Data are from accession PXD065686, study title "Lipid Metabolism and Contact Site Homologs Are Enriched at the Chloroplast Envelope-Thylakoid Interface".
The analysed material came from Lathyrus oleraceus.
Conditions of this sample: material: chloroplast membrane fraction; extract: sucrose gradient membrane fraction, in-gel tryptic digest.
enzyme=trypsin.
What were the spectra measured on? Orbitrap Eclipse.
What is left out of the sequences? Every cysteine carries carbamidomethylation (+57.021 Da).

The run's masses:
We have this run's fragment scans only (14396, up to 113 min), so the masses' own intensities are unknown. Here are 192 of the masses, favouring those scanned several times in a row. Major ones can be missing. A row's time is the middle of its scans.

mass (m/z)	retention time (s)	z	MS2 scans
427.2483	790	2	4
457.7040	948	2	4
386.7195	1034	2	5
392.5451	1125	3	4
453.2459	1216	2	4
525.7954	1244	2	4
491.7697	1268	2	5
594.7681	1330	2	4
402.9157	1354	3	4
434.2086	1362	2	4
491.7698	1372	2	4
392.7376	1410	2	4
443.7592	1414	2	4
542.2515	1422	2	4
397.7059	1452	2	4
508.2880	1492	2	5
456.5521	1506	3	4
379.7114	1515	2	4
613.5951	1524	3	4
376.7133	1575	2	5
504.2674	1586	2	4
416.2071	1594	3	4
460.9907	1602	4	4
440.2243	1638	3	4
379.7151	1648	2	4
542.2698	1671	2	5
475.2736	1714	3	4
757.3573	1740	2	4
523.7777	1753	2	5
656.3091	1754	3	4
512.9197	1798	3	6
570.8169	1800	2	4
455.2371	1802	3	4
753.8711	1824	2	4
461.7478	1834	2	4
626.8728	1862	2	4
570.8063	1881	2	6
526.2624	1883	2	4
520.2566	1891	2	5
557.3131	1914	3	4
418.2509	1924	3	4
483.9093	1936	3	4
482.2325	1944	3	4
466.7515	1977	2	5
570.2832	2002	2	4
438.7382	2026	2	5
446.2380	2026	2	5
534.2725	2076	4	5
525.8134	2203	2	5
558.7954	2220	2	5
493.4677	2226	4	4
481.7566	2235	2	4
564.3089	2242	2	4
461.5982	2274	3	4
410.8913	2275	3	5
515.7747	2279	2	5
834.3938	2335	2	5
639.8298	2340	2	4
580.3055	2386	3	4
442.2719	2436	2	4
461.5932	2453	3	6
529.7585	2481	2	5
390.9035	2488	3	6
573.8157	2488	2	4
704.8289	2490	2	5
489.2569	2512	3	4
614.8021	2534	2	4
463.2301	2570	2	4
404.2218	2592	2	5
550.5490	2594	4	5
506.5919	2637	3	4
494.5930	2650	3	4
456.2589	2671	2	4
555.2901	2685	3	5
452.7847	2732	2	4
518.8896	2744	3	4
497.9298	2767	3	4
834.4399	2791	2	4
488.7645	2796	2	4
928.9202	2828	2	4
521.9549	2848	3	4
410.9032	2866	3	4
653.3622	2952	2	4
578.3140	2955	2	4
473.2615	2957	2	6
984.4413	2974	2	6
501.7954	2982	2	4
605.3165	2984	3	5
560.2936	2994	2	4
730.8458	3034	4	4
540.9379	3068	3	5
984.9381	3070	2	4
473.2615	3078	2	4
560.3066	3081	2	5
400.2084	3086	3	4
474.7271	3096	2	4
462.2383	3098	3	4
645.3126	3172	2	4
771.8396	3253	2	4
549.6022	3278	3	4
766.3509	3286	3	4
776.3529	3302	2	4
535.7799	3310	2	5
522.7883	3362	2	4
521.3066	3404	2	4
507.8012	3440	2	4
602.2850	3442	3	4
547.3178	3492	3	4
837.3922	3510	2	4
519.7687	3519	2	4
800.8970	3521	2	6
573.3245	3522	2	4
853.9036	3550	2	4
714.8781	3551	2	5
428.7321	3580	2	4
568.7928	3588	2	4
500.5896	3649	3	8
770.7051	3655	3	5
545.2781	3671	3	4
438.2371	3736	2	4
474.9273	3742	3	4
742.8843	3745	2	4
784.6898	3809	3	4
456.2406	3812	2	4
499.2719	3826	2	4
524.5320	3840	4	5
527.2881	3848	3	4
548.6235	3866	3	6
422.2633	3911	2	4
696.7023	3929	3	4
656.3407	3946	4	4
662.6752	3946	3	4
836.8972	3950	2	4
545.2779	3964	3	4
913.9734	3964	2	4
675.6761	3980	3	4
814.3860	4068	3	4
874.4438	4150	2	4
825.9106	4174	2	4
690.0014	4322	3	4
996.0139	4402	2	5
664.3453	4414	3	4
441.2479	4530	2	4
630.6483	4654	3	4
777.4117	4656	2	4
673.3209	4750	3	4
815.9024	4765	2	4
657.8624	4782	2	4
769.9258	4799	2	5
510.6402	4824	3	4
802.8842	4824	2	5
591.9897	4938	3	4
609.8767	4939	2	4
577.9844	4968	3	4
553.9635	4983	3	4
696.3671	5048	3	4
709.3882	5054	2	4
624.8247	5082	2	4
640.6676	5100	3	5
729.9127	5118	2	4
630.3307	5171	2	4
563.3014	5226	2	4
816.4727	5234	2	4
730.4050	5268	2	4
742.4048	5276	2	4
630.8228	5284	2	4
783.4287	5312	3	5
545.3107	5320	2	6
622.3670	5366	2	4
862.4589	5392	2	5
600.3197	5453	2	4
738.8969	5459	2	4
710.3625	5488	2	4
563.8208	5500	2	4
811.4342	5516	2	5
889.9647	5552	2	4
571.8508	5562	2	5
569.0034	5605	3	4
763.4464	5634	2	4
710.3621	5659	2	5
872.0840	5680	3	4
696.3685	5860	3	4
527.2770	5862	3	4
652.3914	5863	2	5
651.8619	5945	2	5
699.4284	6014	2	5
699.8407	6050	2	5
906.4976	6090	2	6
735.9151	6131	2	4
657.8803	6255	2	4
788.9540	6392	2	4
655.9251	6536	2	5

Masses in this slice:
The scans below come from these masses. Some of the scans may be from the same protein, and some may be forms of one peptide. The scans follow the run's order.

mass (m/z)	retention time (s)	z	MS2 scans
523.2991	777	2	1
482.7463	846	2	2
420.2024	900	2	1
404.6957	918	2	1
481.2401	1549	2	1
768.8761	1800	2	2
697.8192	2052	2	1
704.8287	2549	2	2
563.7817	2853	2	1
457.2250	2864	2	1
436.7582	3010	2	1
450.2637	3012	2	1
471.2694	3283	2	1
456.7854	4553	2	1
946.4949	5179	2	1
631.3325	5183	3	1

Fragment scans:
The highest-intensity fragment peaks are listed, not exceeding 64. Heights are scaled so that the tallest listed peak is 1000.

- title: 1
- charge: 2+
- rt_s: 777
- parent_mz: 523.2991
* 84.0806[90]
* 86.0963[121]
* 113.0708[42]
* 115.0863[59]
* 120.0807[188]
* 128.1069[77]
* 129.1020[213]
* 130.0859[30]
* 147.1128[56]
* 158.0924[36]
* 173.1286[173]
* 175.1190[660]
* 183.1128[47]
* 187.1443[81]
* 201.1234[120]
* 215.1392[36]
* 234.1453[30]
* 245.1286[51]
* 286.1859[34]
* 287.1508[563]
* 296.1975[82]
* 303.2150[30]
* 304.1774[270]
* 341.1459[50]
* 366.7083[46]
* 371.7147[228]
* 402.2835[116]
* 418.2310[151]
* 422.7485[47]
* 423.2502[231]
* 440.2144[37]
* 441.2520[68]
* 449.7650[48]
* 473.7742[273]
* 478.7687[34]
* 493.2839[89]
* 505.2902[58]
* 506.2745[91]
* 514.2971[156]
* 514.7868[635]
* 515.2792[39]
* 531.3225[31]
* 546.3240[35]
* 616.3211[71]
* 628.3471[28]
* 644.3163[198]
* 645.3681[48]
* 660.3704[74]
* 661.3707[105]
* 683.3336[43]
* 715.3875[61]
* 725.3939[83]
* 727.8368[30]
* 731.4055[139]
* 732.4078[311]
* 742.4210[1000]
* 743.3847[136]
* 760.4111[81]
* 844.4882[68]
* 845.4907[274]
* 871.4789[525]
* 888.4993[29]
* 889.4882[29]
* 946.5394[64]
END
Sequences that fit:
- FRPNEVKR (prob. 99%)
From: Omega-6 fatty acid desaturase (KIW84_040250, A0A9D4X867)
Labelled peaks: y1 +R 175.1190, y2 +K 303.2150, y3 +V 402.2835, y4 +E 531.3225, y5 +N 645.3681, y6 +P 742.4210, y6++ 371.7147, y7++ +R 449.7650, b2 +FR 304.1774, b5 +PNE 644.3163, b6 +V 743.3847, b7 +K 871.4789, y1-NH3 158.0924, y2-NH3 286.1859, y5-NH3 628.3471, y6-NH3 725.3939, y7-NH3++ 441.2520, b2-NH3 287.1508, a5 616.3211, a6 715.3875, precursor-H2O++ 514.2971, precursor-NH3++ 514.7868, internal-PNE 341.1459, internal-PNEV 440.2144, K-NH3 immonium 84.0806, F immonium 120.0807

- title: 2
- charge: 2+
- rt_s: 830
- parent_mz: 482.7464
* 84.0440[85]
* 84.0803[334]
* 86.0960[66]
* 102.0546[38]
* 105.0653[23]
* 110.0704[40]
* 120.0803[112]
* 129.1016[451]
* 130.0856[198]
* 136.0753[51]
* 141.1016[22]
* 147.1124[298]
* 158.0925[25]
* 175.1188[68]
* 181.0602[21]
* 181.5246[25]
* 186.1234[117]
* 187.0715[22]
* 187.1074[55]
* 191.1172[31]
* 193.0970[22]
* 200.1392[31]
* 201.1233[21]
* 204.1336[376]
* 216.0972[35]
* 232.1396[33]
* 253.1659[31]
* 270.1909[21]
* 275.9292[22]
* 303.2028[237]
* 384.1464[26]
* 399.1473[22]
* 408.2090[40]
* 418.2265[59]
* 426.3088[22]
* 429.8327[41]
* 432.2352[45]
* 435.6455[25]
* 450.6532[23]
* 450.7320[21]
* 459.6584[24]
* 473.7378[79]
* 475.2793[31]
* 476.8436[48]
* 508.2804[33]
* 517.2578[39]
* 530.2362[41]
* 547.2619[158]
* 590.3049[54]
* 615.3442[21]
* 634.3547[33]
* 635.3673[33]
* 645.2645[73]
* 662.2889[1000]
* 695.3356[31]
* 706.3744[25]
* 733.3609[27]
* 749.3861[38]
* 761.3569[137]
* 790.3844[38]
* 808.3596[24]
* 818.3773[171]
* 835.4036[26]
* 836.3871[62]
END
Sequences that fit:
- RFQDDVGK (prob. 99%)
From: Translation initiation factor IF-3 (KIW84_040294, A0A9D5APJ7)
Labelled peaks: y1 +K 147.1124, y2 +G 204.1336, y3 +V 303.2028, y4 +D 418.2265, b3 +RFQ 432.2352, b4 +D 547.2619, b5 +D 662.2889, b6 +V 761.3569, b7 +G 818.3773, y1-H2O 129.1016, y1-NH3 130.0856, y2-H2O 186.1234, y2-NH3 187.1074, b4-NH3 530.2362, b5-NH3 645.2645, a6 733.3609, a7 790.3844, precursor-H2O++ 473.7378, Q-NH3 immonium 84.0440, K-NH3 immonium 84.0803, F immonium 120.0803

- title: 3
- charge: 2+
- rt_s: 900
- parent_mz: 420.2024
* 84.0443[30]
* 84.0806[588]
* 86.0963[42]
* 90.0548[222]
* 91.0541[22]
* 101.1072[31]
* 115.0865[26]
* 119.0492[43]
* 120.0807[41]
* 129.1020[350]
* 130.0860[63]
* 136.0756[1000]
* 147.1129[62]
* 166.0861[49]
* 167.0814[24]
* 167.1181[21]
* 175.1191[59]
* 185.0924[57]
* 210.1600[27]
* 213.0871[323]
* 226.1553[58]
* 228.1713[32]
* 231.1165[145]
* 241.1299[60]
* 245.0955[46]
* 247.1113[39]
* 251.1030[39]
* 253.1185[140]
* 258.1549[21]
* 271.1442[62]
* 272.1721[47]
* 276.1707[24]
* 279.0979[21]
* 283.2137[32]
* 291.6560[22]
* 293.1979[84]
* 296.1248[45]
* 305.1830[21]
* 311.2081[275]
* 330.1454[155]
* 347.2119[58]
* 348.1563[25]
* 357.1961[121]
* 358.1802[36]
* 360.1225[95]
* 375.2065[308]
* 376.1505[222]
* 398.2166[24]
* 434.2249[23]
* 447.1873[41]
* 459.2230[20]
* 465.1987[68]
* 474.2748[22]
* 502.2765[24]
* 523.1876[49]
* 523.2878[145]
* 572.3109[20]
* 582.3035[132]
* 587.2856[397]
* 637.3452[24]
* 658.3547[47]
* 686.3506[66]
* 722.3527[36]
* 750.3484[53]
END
Sequences that fit:
- KVM(+15.99)PDYA (prob. 99%)
From: Omega-6 fatty acid desaturase (KIW84_040250, A0A9D4X867)
Labelled peaks: y1 +A 90.0548, y2 +Y 253.1185, y4 +PD 465.1987, b2 +KV 228.1713, b3 +M(+15.99) 375.2065, b5 +PD 587.2856, b6 +Y 750.3484, y4-H2O 447.1873, b2-H2O 210.1600, b3-CH4SO 311.2081, b3-H2O 357.1961, b3-NH3 358.1802, b5-CH4SO 523.2878, b6-CH4SO 686.3506, a1 101.1072, a3 347.2119, a6 722.3527, internal-M(+15.99)PD 360.1225, internal-PDY 376.1505, internal-M(+15.99)PDY 523.1876, K-NH3 immonium 84.0806, Y immonium 136.0756

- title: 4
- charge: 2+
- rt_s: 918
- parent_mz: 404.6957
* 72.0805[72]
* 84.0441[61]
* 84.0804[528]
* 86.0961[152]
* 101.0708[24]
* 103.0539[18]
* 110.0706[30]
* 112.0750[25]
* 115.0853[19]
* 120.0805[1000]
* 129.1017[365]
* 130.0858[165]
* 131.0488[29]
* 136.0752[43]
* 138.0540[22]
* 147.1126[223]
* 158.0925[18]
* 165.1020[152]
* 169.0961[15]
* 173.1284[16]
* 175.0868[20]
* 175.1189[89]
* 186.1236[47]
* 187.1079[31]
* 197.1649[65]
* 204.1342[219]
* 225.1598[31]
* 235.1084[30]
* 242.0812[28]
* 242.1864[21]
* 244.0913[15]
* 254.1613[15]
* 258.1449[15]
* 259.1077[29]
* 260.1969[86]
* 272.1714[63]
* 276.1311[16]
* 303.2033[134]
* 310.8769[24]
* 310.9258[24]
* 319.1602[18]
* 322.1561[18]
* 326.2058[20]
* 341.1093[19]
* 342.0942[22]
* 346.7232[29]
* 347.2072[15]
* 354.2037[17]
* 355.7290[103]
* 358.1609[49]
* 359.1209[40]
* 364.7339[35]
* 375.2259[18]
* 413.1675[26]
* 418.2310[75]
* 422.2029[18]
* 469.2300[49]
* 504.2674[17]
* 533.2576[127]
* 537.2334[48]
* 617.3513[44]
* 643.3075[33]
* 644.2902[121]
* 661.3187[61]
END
Compared with scan 2, the neutral mass is about 156.10 Da lighter. The peaks in common include scan 2's y1, y2, y3 and y4. Moved by the same mass: scan 2's b3 to 276.1311 (b2 here).
Sequences that fit:
- FQDDVGK (prob. 99%)
From: Translation initiation factor IF-3 (KIW84_040294, A0A9D5APJ7)
Labelled peaks: y1 +K 147.1126, y2 +G 204.1342, y3 +V 303.2033, y4 +D 418.2310, y5 +D 533.2576, y6 +Q 661.3187, b2 +FQ 276.1311, y1-H2O 129.1017, y1-NH3 130.0858, y2-H2O 186.1236, y2-NH3 187.1079, y6-H2O 643.3075, y6-NH3 644.2902, y6-H2O++ 322.1561, b2-NH3 259.1077, internal-QD 244.0913, internal-QDD 359.1209, V immonium 72.0805, Q-NH3 immonium 84.0441, K-NH3 immonium 84.0804, Q immonium 101.0708, F immonium 120.0805

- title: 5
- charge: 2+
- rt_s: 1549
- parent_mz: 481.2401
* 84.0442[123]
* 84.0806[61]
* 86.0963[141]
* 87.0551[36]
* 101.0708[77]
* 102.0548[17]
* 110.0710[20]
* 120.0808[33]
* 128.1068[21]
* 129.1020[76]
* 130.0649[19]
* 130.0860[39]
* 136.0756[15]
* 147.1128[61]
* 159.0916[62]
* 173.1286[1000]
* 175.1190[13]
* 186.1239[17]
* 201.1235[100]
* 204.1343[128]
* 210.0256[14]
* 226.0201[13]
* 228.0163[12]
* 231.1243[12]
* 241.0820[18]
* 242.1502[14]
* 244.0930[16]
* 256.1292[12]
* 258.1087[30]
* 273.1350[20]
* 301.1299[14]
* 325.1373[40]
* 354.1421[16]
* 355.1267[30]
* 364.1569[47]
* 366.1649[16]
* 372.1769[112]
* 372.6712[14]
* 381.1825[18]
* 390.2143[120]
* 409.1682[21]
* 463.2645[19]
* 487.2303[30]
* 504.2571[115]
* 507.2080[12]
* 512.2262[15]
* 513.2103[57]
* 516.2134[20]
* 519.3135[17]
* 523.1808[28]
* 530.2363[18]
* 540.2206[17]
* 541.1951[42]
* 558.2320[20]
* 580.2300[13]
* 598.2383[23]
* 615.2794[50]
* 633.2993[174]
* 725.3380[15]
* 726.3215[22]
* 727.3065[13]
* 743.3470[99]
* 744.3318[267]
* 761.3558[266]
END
Sequences that fit:
- SLQENWGK (prob. 99%)
From: Omega-6 fatty acid desaturase (KIW84_040250, A0A9D4X867)
Labelled peaks: y1 +K 147.1128, y2 +G 204.1343, y3 +W 390.2143, y4 +N 504.2571, y5 +E 633.2993, y6 +Q 761.3558, y6++ 381.1825, b2 +SL 201.1235, y1-H2O 129.1020, y1-NH3 130.0860, y2-H2O 186.1239, y4-NH3 487.2303, y6-H2O 743.3470, y6-NH3 744.3318, y6-H2O++ 372.1769, y6-NH3++ 372.6712, a2 173.1286, internal-LQ 242.1502, internal-EN 244.0930, internal-QE 258.1087, internal-NW-CO 273.1350, internal-NW 301.1299, internal-QENW 558.2320, E-H2O immonium 84.0442, K-NH3 immonium 84.0806, L/I immonium 86.0963, N immonium 87.0551, Q immonium 101.0708, E immonium 102.0548, W immonium 159.0916

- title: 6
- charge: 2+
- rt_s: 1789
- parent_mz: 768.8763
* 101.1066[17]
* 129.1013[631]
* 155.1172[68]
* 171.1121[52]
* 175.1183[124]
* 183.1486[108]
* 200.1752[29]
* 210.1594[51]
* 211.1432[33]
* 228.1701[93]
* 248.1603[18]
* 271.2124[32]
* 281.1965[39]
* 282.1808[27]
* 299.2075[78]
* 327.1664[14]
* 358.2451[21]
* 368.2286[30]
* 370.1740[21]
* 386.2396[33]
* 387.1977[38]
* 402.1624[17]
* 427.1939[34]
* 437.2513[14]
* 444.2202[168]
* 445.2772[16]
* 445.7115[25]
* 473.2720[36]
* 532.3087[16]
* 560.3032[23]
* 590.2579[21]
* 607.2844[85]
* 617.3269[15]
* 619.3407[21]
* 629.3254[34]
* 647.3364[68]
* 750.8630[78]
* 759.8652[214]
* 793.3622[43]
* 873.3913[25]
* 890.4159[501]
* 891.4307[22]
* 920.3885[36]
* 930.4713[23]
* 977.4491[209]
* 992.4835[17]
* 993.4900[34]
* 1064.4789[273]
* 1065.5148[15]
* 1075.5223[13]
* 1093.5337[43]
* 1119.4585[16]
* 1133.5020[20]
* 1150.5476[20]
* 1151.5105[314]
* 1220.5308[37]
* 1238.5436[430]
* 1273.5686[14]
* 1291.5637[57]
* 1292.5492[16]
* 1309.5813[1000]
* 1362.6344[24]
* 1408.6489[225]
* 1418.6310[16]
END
Sequences that fit:
- KVASSSSPWYGPDR (prob. 99%)
From: a variant or close relative of Chlorophyll a-b binding protein AB80, chloroplastic (AB80, P07371)
Labelled peaks: y1 +R 175.1183, y3 +PD 387.1977, y4 +G 444.2202, y5 +Y 607.2844, y6 +W 793.3622, y7 +P 890.4159, y7++ 445.7115, y8 +S 977.4491, y9 +S 1064.4789, y10 +S 1151.5105, y11 +S 1238.5436, y12 +A 1309.5813, y13 +V 1408.6489, b2 +KV 228.1701, b3 +A 299.2075, b4 +S 386.2396, b5 +S 473.2720, b6 +S 560.3032, b7 +S 647.3364, b9 +PW 930.4713, b10 +Y 1093.5337, b11 +G 1150.5476, b13 +PD 1362.6344, y3-NH3 370.1740, y4-NH3 427.1939, y5-NH3 590.2579, y7-NH3 873.3913, y10-H2O 1133.5020, y11-H2O 1220.5308, y12-H2O 1291.5637, y12-NH3 1292.5492, b2-H2O 210.1594, b2-NH3 211.1432, b3-H2O 281.1965, b3-NH3 282.1808, b4-H2O 368.2286, b7-H2O 629.3254, b10-H2O 1075.5223, a1 101.1066, a2 200.1752, a3 271.2124, a4 358.2451, a5 445.2772, a6 532.3087, a7 619.3407, precursor-H2O++ 759.8652, internal-VA 171.1121

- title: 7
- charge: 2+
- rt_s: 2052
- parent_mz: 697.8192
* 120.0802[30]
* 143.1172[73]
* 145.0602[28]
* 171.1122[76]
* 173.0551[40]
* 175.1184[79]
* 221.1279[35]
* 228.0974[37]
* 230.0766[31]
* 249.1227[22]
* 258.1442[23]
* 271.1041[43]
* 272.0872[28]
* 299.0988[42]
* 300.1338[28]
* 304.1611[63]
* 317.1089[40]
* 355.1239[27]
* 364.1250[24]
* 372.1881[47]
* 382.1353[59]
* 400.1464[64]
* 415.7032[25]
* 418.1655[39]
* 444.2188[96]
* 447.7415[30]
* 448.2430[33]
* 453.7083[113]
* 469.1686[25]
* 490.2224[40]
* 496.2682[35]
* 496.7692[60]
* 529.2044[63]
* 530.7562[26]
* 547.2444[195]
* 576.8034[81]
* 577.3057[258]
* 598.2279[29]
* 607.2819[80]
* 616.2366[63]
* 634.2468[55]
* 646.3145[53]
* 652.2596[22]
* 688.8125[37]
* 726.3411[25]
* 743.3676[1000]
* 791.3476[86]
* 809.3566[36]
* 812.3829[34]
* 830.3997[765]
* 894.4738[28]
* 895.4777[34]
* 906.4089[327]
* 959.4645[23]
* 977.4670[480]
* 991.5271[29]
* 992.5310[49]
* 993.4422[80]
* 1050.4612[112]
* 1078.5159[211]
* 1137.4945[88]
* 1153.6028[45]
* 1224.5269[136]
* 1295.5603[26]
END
Sequences that fit:
- GDGSTFSPVGGEER (prob. 90%)
From: Cytochrome P450 monooxygenase 37 (KIW84_044339, A0A9D5AVA3)
Labelled peaks: y1 +R 175.1184, y2 +E 304.1611, y4 +GE 490.2224, y5 +G 547.2444, y6 +V 646.3145, y7 +P 743.3676, y7++ 372.1881, y8 +S 830.3997, y8++ 415.7032, y9 +F 977.4670, y10 +T 1078.5159, b2 +GD 173.0551, b3 +G 230.0766, b4 +S 317.1089, b7 +TFS 652.2596, y7-NH3 726.3411, y8-H2O 812.3829, y9-H2O 959.4645, y10-H2O++ 530.7562, b4-H2O 299.0988, b5-H2O 400.1464, b7-H2O 634.2468, a2 145.0602, precursor-H2O++ 688.8125, internal-TF-CO 221.1279, internal-TF 249.1227, F immonium 120.0802

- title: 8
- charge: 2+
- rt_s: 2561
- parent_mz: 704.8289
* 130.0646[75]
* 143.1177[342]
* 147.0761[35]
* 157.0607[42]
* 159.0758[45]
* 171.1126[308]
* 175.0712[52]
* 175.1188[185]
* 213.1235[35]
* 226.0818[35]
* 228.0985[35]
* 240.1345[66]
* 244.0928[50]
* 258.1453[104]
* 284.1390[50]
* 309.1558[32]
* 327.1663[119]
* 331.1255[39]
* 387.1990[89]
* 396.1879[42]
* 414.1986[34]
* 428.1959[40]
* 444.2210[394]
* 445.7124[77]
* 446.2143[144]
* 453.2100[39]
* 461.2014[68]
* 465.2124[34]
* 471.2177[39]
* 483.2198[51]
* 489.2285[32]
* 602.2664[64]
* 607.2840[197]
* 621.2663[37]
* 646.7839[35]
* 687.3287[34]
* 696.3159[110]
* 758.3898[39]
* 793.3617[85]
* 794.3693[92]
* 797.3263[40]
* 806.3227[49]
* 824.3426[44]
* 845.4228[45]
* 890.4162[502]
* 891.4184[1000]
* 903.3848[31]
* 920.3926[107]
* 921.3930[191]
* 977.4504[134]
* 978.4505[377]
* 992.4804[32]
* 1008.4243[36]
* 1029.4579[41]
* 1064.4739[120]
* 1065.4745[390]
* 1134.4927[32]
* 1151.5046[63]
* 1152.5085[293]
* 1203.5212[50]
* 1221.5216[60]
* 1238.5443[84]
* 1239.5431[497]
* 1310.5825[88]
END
Compared with scan 6, this peptide measures about 128.09 Da lighter. Shared peaks include that scan's y5, y6, y7, y7++, y8, y9, y10 and y11. Shifted by that mass: that scan's b3 to 171.1126 (b2 here), b4 to 258.1453 (b3 here).
Sequences that fit:
- VASSSSPWYGPDR (prob. 99%)
From: a variant or close relative of Chlorophyll a-b binding protein AB80, chloroplastic (AB80, P07371)
Labelled peaks: y1 +R 175.1188, y3 +PD 387.1990, y4 +G 444.2210, y5 +Y 607.2840, y6 +W 793.3617, y7 +P 890.4162, y7++ 445.7124, y8 +S 977.4504, y8++ 489.2285, y9 +S 1064.4739, y10 +S 1151.5046, y11 +S 1238.5443, b2 +VA 171.1126, b3 +S 258.1453, y10-NH3 1134.4927, y11-NH3 1221.5216, y12-NH3++ 646.7839, b3-H2O 240.1345, b4-H2O 327.1663, b5-H2O 414.1986, a2 143.1177, precursor-NH3++ 696.3159, internal-SS-CO 147.0761, internal-SS-H2O 157.0607, internal-AS 159.0758, internal-SS 175.0712, internal-PW 284.1390

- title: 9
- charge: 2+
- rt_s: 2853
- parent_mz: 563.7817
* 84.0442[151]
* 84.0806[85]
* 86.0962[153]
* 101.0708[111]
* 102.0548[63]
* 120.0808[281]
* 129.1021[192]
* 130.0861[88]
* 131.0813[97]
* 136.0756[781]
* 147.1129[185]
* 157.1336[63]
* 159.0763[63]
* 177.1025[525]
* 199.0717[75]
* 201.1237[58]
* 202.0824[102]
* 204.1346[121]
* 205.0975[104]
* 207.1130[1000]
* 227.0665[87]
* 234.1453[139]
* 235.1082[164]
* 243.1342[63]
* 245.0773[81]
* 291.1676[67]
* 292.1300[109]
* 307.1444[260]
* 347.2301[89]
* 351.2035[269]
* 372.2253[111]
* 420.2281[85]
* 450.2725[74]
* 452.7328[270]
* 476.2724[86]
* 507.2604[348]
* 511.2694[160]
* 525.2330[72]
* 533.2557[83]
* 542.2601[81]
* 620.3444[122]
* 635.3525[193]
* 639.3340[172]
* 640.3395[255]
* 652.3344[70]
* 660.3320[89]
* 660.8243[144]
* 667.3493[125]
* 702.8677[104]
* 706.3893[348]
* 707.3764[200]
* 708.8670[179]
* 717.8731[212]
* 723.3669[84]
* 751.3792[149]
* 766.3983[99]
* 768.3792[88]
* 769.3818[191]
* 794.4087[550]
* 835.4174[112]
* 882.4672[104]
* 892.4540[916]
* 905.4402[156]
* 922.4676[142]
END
Sequences that fit:
- GFQSSISLCK (prob. 99%)
From: AB hydrolase-1 domain-containing protein (KIW84_036225, A0A9D5B6Q8)
Labelled peaks: y1 +K 147.1129, y2 +C 307.1444, y3 +L 420.2281, y4 +S 507.2604, y5 +I 620.3444, y6 +S 707.3764, y7 +S 794.4087, y8 +Q 922.4676, b2 +GF 205.0975, y1-H2O 129.1021, y1-NH3 130.0861, y8-NH3 905.4402, y8-H2O++ 452.7328, a2 177.1025, Q-NH3 immonium 84.0442, K-NH3 immonium 84.0806, L/I immonium 86.0962, Q immonium 101.0708, F immonium 120.0808
Apparently also in the isolation window: EDLEYELSK (2+), giving y2 234.1453, b2 245.0773, y3 347.2301, y4 476.2724, y5 639.3340, y6 768.3792

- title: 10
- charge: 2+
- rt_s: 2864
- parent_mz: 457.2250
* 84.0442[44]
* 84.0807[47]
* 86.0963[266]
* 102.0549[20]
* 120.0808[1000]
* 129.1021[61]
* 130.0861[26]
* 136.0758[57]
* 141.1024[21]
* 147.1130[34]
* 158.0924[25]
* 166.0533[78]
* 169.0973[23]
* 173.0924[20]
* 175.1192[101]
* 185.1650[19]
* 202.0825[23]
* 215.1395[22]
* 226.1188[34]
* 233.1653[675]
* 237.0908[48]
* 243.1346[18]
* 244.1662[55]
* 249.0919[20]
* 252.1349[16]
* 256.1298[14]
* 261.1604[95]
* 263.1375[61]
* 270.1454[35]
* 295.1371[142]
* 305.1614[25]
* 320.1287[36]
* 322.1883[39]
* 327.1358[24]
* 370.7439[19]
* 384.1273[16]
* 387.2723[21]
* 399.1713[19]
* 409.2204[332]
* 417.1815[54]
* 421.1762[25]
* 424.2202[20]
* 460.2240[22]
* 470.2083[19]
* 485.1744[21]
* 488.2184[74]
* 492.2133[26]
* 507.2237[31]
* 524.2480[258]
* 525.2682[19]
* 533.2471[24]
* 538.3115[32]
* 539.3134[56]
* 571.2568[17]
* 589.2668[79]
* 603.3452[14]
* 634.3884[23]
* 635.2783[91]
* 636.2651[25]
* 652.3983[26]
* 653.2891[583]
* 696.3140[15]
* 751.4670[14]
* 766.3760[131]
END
Sequences that fit: unidentified

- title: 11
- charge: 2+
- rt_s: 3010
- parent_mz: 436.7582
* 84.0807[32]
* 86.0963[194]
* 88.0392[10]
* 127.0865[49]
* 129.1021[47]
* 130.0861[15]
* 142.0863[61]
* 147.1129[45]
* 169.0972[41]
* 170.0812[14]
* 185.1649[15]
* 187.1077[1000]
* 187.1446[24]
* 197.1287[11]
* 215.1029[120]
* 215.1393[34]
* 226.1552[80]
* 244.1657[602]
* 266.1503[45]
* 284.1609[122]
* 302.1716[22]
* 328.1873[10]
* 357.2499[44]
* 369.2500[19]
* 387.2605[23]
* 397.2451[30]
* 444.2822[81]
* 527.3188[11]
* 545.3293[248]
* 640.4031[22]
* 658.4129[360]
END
Sequences that fit:
- DVITSLPK (prob. 99%)
From: Omega-6 fatty acid desaturase (KIW84_040250, A0A9D4X867)
Labelled peaks: y1 +K 147.1129, y2 +P 244.1657, y3 +L 357.2499, y4 +S 444.2822, y5 +T 545.3293, y6 +I 658.4129, b2 +DV 215.1029, b3 +I 328.1873, y1-H2O 129.1021, y1-NH3 130.0861, y2-H2O 226.1552, y5-H2O 527.3188, y6-H2O 640.4031, a1 88.0392, a2 187.1077, internal-IT-CO 187.1446, internal-IT-H2O 197.1287, internal-IT 215.1393, internal-ITS-H2O 284.1609, internal-ITS 302.1716, K-NH3 immonium 84.0807, L/I immonium 86.0963

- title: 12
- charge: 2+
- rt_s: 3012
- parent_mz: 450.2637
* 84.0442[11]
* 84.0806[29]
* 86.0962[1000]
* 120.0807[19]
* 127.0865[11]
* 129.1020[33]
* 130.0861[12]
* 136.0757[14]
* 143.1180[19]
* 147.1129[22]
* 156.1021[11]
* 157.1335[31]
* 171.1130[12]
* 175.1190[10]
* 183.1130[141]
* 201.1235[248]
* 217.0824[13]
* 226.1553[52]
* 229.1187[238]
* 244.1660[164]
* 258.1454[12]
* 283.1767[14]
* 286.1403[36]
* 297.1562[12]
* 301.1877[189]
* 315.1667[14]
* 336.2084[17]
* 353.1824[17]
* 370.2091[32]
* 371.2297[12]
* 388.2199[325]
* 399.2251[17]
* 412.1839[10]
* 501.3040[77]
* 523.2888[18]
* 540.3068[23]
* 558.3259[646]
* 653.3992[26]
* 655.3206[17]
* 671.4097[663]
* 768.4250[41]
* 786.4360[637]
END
Sequences that fit:
- DIINSLPK (prob. 55%)
From: a variant or close relative of Omega-6 fatty acid desaturase (KIW84_040250, A0A9D4X867), if the peptide is right
Labelled peaks: y1 +K 147.1129, y2 +P 244.1660, y5 +NSL 558.3259, y6 +I 671.4097, y6++ 336.2084, b2 +DI 229.1187, y1-H2O 129.1020, y1-NH3 130.0861, y2-H2O 226.1553, y6-H2O 653.3992, a2 201.1235, internal-INS-H2O 297.1562, internal-INS 315.1667, K-NH3 immonium 84.0806, L/I immonium 86.0962

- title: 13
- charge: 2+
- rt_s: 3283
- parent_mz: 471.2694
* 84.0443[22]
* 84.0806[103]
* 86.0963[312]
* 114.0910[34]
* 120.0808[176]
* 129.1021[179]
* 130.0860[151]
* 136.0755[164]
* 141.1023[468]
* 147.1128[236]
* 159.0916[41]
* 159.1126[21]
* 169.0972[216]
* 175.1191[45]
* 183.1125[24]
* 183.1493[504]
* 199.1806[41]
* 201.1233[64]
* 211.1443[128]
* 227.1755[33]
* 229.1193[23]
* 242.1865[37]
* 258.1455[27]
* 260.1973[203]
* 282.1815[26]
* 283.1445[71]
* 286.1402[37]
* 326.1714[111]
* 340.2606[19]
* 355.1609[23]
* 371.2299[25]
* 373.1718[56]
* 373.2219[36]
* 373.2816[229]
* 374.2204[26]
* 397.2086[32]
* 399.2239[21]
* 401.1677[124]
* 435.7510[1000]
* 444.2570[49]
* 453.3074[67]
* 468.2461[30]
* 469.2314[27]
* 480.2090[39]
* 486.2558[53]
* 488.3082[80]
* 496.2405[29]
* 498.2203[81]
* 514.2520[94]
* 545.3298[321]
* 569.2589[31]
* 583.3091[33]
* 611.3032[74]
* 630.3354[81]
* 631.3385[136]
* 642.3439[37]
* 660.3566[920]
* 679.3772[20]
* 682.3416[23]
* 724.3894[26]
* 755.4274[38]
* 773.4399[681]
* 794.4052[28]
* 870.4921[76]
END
Sequences that fit:
- APIDGN(+0.98)LLK (prob. 99%)
From: Triose phosphate/phosphate translocator, chloroplastic (P21727)
Labelled peaks: y1 +K 147.1128, y2 +L 260.1973, y3 +L 373.2816, y4 +N(+0.98) 488.3082, y5 +G 545.3298, y6 +D 660.3566, y7 +I 773.4399, y8 +P 870.4921, y8++ 435.7510, b2 +AP 169.0972, b3 +I 282.1815, b4 +D 397.2086, b6 +GN(+0.98) 569.2589, b7 +L 682.3416, y1-H2O 129.1021, y1-NH3 130.0860, y2-H2O 242.1865, y6-H2O 642.3439, y7-H2O 755.4274, a2 141.1023, internal-PI-CO 183.1493, internal-LL-CO 199.1806, internal-ID-CO 201.1233, internal-PI 211.1443, internal-LL 227.1755, internal-ID 229.1193, internal-IDG 286.1402, internal-PID 326.1714, internal-GN(+0.98)LL 399.2239, internal-IDGN(+0.98) 401.1677, internal-PIDGN(+0.98) 498.2203, internal-PIDGN(+0.98)L 611.3032, K-NH3 immonium 84.0806, L/I immonium 86.0963

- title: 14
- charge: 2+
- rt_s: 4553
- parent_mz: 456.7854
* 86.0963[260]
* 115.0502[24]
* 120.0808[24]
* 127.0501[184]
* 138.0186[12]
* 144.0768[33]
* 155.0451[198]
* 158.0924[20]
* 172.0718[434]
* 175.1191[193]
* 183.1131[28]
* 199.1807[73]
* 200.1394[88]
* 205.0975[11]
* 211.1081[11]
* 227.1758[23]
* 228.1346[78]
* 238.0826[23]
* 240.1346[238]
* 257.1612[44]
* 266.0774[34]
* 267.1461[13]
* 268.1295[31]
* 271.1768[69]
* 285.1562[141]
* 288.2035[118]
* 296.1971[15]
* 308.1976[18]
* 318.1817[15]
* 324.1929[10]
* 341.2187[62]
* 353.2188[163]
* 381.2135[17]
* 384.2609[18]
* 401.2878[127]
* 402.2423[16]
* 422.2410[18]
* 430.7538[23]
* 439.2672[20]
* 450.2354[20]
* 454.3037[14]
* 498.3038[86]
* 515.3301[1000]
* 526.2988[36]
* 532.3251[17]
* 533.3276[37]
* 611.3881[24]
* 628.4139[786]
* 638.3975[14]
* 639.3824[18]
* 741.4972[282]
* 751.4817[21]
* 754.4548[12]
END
Sequences that fit:
- GNLLNILR (prob. 99%)
From: Mitochondrial adenine nucleotide transporter BTL3 (KIW84_054018, A0A9D4WUH5)
Labelled peaks: y1 +R 175.1191, y2 +L 288.2035, y3 +I 401.2878, y4 +N 515.3301, y5 +L 628.4139, y6 +L 741.4972, b2 +GN 172.0718, b3 +L 285.1562, y1-NH3 158.0924, y2-NH3 271.1768, y3-NH3 384.2609, y4-NH3 498.3038, y5-NH3 611.3881, b2-NH3 155.0451, b3-H2O 267.1461, b3-NH3 268.1295, b4-NH3 381.2135, a2 144.0768, a3 257.1612, internal-LL-CO 199.1807, internal-NL-CO 200.1394, internal-LL 227.1758, internal-NL 228.1346, internal-NLL 341.2187, internal-LLNI 454.3037, L/I immonium 86.0963

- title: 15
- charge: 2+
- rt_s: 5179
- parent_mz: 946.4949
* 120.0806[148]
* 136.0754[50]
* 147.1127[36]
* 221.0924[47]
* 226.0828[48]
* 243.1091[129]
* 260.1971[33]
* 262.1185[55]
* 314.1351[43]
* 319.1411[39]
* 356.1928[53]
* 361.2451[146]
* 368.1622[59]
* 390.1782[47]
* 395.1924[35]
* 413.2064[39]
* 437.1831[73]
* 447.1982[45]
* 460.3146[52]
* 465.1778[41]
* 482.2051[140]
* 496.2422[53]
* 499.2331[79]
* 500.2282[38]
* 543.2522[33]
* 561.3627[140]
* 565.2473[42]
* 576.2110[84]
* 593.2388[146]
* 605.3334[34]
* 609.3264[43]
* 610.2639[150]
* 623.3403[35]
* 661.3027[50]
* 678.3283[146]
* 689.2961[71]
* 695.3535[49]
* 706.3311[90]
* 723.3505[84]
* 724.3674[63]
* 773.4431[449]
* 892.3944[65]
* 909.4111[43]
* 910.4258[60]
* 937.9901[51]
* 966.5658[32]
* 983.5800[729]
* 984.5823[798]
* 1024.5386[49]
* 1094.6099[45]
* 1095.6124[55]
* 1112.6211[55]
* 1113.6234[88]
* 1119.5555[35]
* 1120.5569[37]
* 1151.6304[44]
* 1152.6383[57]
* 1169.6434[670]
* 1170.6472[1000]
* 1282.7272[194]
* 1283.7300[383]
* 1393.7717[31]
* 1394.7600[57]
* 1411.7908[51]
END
Sequences that fit:
- YGFNQIGEPLPDTVTLK (prob. 99%)
From: Omega-6 fatty acid desaturase (KIW84_040250, A0A9D4X867)
Labelled peaks: y1 +K 147.1127, y2 +L 260.1971, y3 +T 361.2451, y4 +V 460.3146, y5 +T 561.3627, y7 +PD 773.4431, y9 +PL 983.5800, y10 +E 1112.6211, y11 +G 1169.6434, y12 +I 1282.7272, b2 +YG 221.0924, b3 +F 368.1622, b4 +N 482.2051, b5 +Q 610.2639, b6 +I 723.3505, b8 +GE 909.4111, b10 +PL 1119.5555, y10-H2O 1094.6099, y11-H2O 1151.6304, y13-NH3 1393.7717, b4-NH3 465.1778, b5-NH3 593.2388, b8-NH3 892.3944, a6 695.3535, precursor-NH3++ 937.9901, internal-NQ 243.1091, internal-FN 262.1185, internal-PDT 314.1351, internal-GFN 319.1411, internal-NQI 356.1928, internal-FNQ 390.1782, internal-PDTV 413.2064, internal-GFNQ 447.1982, internal-PLPDTV 623.3403, F immonium 120.0806, Y immonium 136.0754, y9 iso1 984.5823, y10-H2O iso1 1095.6124, b10 iso1 1120.5569, y11-H2O iso1 1152.6383

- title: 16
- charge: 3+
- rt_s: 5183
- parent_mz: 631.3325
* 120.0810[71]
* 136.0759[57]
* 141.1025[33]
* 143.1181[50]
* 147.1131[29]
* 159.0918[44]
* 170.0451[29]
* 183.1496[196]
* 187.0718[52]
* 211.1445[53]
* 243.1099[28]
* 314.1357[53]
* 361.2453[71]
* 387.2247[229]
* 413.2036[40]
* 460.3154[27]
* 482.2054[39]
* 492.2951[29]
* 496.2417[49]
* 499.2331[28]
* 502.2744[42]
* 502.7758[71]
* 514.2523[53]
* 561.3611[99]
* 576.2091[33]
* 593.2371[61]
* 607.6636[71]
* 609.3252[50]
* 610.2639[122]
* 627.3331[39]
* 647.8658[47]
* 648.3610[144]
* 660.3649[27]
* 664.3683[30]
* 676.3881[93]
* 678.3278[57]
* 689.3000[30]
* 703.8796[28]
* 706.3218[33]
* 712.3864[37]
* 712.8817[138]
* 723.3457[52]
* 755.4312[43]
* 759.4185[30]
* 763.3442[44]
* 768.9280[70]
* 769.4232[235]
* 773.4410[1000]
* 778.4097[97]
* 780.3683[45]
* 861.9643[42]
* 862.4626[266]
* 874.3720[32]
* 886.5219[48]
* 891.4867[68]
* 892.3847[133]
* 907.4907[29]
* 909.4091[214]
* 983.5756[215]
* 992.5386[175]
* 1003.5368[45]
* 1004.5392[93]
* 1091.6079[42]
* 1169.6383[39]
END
Same neutral mass as scan 15, in a different charge state and at about the same time. Shared peaks include that scan's b8, y1, y3, y4, y5, y7, y9 and y11.
Sequences that fit:
- YGFNQIGEPLPDTVTLK (prob. 99%)
From: Omega-6 fatty acid desaturase (KIW84_040250, A0A9D4X867)
Labelled peaks: y1 +K 147.1131, y3 +TL 361.2453, y4 +V 460.3154, y5 +T 561.3611, y6 +D 676.3881, y7 +P 773.4410, y7++ 387.2247, y8 +L 886.5219, y9 +P 983.5756, y9++ 492.2951, y11 +GE 1169.6383, b4 482.2054, b5 +Q 610.2639, b6 +I 723.3457, b7 +G 780.3683, b8 +E 909.4091, y7-H2O 755.4312, b5-NH3 593.2371, b6-NH3 706.3218, b7-NH3 763.3442, b8-NH3 892.3847, internal-PL-CO 183.1496, internal-GE 187.0718, internal-PL 211.1445, internal-NQ 243.1099, internal-PDT 314.1357, internal-PDTV 413.2036, internal-PDTVT 514.2523, internal-PDTVTL 627.3331, F immonium 120.0810, Y immonium 136.0759
Apparently also in the isolation window: GLVTLNFLQEK (2+), giving y5 664.3683, y6 778.4097, y8 992.5386, y9 1091.6079

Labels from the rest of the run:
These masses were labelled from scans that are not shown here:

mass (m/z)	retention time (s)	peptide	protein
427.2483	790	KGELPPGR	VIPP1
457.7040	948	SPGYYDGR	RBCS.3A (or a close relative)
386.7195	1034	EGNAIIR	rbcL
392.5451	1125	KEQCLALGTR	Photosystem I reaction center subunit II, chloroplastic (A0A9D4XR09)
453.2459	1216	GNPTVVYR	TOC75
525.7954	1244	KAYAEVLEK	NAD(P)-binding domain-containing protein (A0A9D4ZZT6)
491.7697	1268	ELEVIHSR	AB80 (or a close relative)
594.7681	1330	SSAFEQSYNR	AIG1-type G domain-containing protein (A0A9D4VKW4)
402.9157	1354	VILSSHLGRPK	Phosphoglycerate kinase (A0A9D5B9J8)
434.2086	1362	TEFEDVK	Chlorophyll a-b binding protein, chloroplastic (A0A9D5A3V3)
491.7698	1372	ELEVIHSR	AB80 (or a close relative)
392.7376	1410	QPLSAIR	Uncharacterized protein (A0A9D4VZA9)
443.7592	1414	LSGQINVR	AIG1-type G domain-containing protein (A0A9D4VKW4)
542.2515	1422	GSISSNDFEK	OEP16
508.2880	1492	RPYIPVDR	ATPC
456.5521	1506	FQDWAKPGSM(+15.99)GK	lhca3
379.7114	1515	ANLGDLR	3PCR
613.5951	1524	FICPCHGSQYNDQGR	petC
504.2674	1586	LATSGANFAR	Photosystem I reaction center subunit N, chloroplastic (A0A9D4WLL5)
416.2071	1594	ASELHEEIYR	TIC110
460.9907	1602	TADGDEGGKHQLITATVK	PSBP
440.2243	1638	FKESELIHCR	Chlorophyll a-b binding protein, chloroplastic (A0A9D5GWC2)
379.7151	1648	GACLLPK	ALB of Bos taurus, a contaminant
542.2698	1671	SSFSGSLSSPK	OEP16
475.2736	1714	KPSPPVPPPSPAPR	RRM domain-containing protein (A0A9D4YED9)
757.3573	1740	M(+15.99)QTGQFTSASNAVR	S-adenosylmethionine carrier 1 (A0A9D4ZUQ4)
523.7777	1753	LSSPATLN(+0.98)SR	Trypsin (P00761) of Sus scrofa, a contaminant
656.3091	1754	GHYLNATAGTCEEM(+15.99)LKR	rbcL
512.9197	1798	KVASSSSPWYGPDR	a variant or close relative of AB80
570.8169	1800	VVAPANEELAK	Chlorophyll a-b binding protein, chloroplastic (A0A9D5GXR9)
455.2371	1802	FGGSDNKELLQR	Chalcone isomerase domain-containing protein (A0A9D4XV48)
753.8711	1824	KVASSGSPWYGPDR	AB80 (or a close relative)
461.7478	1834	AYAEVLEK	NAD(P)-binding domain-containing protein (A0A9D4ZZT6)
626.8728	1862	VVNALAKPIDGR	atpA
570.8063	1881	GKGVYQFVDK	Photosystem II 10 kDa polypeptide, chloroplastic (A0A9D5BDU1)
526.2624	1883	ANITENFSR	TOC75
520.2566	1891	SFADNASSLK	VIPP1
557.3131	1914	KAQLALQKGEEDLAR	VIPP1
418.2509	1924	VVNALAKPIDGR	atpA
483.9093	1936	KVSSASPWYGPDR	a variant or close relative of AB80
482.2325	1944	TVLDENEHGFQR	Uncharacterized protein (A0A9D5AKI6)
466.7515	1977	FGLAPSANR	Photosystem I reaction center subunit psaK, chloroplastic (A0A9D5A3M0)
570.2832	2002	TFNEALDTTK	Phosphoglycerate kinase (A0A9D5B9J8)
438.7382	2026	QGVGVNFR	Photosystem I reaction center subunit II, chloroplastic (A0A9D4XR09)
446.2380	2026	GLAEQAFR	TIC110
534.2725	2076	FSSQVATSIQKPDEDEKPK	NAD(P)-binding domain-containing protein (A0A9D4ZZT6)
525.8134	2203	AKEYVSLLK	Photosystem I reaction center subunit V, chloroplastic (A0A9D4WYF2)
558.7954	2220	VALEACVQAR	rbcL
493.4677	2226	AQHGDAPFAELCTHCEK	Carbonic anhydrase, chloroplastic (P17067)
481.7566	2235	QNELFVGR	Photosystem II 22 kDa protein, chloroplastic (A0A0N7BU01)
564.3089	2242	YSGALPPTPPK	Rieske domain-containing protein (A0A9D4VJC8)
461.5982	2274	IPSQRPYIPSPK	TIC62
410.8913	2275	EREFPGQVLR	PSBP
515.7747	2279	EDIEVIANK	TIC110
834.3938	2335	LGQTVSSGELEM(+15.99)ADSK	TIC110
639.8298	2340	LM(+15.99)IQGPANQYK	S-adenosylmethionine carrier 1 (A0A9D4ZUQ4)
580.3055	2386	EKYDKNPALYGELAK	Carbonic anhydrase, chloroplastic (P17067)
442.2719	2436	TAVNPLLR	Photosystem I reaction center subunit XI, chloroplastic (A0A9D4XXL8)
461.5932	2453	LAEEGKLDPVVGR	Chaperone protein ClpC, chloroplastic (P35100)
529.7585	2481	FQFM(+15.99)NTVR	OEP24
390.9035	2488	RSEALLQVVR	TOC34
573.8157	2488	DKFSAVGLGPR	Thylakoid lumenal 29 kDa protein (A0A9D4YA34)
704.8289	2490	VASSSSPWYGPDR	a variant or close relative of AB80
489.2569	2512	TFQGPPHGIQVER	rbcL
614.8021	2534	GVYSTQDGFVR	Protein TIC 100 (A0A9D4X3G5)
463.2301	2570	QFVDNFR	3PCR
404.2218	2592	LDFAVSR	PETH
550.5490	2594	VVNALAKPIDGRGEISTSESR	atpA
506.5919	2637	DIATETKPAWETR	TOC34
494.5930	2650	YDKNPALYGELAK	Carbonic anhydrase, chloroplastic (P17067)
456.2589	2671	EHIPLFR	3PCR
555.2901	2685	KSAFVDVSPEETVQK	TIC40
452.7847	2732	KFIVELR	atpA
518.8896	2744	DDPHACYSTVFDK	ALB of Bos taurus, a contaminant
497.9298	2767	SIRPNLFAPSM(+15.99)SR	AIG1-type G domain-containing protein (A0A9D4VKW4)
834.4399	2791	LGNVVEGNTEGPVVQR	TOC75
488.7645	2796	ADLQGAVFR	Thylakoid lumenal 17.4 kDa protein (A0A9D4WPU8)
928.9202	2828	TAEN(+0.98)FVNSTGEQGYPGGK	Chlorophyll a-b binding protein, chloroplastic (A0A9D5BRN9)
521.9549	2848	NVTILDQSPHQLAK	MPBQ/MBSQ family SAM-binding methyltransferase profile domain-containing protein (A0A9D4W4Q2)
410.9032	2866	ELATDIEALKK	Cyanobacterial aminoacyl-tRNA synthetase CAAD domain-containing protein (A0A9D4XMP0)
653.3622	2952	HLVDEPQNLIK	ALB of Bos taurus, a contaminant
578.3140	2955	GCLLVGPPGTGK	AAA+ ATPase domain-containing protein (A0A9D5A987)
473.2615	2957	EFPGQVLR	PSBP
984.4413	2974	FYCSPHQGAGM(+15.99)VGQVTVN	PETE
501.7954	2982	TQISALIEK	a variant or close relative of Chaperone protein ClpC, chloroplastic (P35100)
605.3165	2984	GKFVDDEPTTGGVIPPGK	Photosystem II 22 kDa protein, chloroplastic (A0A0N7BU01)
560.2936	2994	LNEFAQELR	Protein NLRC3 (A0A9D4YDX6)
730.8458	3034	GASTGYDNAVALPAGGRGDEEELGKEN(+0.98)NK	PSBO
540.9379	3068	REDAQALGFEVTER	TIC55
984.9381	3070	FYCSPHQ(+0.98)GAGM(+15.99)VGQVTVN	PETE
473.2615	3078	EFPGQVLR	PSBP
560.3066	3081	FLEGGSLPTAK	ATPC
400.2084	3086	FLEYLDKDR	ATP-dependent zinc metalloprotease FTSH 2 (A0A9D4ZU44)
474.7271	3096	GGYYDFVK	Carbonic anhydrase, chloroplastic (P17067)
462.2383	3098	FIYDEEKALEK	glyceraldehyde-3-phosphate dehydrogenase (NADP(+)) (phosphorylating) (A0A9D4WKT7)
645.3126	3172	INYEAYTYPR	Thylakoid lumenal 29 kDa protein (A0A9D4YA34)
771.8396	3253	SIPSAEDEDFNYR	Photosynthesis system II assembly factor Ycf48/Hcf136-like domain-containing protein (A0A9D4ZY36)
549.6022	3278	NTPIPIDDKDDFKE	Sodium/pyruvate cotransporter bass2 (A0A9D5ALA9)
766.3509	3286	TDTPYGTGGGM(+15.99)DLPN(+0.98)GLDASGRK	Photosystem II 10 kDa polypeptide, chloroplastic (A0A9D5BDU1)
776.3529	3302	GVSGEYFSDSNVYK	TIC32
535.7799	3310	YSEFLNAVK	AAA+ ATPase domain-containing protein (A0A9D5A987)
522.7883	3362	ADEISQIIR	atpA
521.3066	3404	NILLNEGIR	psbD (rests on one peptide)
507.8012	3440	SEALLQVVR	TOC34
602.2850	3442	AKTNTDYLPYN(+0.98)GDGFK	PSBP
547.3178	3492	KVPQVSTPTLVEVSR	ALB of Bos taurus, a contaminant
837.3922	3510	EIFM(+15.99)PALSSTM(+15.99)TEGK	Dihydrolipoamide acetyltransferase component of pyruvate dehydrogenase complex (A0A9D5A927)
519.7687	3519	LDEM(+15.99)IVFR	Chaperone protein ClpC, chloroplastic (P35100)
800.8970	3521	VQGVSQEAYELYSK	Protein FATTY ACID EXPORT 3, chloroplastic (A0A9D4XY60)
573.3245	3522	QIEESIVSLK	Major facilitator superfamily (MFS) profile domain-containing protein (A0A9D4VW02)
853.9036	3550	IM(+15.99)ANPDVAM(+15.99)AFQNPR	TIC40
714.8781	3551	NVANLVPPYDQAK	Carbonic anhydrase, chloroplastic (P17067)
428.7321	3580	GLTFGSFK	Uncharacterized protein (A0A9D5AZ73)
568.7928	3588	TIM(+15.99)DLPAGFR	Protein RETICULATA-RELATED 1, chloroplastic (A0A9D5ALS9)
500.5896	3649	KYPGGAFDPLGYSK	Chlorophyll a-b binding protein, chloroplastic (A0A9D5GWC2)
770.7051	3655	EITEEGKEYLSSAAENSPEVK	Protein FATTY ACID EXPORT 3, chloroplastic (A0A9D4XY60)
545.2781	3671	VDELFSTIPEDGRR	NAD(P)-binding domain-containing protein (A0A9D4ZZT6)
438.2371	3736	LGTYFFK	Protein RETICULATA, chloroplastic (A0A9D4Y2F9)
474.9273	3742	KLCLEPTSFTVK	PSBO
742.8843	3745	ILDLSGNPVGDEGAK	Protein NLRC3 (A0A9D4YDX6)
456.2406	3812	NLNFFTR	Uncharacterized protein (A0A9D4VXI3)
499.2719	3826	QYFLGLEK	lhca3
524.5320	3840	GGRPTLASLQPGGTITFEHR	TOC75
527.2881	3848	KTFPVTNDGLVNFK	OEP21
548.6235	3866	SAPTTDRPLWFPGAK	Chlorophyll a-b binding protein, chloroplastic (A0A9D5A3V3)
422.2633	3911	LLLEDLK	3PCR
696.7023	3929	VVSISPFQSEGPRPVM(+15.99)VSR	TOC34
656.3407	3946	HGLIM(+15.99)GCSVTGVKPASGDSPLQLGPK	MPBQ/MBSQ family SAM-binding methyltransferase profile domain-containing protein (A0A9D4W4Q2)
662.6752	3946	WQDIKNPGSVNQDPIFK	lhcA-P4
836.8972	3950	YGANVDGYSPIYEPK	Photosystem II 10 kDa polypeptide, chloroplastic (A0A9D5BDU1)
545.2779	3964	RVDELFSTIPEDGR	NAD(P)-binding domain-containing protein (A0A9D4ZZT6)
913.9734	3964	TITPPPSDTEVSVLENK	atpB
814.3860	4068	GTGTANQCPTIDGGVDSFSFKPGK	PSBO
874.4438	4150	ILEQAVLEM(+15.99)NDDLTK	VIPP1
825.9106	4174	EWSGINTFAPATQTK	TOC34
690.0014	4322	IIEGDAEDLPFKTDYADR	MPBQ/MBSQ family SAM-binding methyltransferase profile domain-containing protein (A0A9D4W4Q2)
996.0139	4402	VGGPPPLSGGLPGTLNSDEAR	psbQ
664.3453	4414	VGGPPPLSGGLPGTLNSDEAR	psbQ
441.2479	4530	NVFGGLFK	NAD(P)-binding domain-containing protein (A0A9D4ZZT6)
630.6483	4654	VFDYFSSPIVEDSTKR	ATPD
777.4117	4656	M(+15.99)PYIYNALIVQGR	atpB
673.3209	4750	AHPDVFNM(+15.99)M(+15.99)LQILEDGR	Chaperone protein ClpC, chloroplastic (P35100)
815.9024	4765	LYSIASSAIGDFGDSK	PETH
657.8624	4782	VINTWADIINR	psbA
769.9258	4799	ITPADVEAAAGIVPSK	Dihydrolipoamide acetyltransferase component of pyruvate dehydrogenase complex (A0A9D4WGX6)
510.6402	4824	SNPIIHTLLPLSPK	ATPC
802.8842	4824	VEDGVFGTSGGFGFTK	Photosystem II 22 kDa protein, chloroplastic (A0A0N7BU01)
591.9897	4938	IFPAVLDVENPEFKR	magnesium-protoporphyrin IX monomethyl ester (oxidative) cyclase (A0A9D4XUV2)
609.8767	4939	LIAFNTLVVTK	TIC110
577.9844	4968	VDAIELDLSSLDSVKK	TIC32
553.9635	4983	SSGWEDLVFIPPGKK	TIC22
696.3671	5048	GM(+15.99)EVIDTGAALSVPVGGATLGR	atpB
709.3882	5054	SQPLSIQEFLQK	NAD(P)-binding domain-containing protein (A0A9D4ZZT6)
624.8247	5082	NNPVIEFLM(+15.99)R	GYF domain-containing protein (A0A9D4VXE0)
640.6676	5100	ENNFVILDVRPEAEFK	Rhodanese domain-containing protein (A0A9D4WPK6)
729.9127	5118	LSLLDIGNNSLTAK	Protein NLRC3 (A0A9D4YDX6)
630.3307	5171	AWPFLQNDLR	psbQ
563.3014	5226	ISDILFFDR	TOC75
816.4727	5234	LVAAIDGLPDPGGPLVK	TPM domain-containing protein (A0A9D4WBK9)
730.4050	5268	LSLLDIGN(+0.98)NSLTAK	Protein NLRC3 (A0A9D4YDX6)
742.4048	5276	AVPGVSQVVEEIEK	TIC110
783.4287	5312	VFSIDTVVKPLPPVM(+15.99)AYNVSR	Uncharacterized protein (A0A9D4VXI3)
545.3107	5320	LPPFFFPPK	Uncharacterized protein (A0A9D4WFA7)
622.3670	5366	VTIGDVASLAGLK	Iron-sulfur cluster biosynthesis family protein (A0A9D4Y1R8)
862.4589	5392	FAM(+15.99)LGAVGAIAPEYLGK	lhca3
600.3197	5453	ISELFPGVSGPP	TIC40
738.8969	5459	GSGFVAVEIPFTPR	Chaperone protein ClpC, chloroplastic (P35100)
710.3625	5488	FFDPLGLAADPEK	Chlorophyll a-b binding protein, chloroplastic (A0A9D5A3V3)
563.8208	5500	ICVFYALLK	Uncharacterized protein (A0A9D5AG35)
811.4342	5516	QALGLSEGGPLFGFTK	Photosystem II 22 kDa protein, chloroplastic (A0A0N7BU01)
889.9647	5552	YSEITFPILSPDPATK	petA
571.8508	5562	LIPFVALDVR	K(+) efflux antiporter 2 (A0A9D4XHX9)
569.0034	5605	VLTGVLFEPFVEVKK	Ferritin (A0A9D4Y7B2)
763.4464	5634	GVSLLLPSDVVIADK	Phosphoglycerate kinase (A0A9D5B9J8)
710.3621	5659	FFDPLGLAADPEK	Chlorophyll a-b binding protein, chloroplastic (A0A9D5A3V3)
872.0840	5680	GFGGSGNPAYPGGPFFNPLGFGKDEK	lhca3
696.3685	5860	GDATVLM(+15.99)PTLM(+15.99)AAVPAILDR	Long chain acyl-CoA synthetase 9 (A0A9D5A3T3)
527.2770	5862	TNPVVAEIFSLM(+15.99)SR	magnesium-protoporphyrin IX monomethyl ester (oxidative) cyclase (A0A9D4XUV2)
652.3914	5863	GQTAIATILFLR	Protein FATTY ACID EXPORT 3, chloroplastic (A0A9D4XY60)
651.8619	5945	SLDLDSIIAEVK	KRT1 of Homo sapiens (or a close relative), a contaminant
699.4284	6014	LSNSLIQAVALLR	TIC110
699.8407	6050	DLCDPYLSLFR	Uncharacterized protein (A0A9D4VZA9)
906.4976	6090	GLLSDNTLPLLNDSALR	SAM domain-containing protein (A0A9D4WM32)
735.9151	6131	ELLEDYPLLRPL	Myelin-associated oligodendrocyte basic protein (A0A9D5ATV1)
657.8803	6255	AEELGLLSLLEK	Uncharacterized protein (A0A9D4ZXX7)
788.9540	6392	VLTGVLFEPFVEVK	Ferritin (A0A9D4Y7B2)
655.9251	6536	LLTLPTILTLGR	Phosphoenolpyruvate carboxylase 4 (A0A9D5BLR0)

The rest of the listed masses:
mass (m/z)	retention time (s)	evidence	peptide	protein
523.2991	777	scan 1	FRPNEVKR	Omega-6 fatty acid desaturase (A0A9D4X867)
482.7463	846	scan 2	RFQDDVGK	Translation initiation factor IF-3 (A0A9D5APJ7)
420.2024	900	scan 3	KVM(+15.99)PDYA	Omega-6 fatty acid desaturase (A0A9D4X867)
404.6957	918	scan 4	FQDDVGK	Translation initiation factor IF-3 (A0A9D5APJ7)
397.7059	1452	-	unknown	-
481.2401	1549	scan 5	SLQENWGK	Omega-6 fatty acid desaturase (A0A9D4X867)
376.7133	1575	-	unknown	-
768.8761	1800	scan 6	KVASSSSPWYGPDR	a variant or close relative of AB80
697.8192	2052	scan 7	GDGSTFSPVGGEER	Cytochrome P450 monooxygenase 37 (A0A9D5AVA3)
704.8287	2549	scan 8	VASSSSPWYGPDR	a variant or close relative of AB80
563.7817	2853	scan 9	GFQSSISLCK	AB hydrolase-1 domain-containing protein (A0A9D5B6Q8)
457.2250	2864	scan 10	unknown	-
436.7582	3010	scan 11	DVITSLPK	Omega-6 fatty acid desaturase (A0A9D4X867)
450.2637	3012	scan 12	DIINSLPK (uncertain)	a variant or close relative of Omega-6 fatty acid desaturase (A0A9D4X867), if the peptide is right
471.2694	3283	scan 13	APIDGN(+0.98)LLK	Triose phosphate/phosphate translocator, chloroplastic (P21727)
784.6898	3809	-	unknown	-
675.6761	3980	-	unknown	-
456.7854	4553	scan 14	GNLLNILR	Mitochondrial adenine nucleotide transporter BTL3 (A0A9D4WUH5)
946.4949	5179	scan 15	YGFNQIGEPLPDTVTLK	Omega-6 fatty acid desaturase (A0A9D4X867)
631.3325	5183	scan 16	YGFNQIGEPLPDTVTLK	Omega-6 fatty acid desaturase (A0A9D4X867)
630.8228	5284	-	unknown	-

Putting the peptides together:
- Scans 1, 3, 5, 11, 15 and 16: 5 peptides of Omega-6 fatty acid desaturase (KIW84_040250, A0A9D4X867). These scans cover residues 190-214, 365-372, 485-492 and 539-545 of its 545 residues. Scan 12 may belong here too.
- Scans 2 and 4: 2 peptides of Translation initiation factor IF-3 (KIW84_040294, A0A9D5APJ7). These scans cover residues 208-215 of its 261 residues.
- Scans 6 and 8: 2 peptides of Chlorophyll a-b binding protein AB80, chloroplastic (AB80, P07371) or of its close relatives.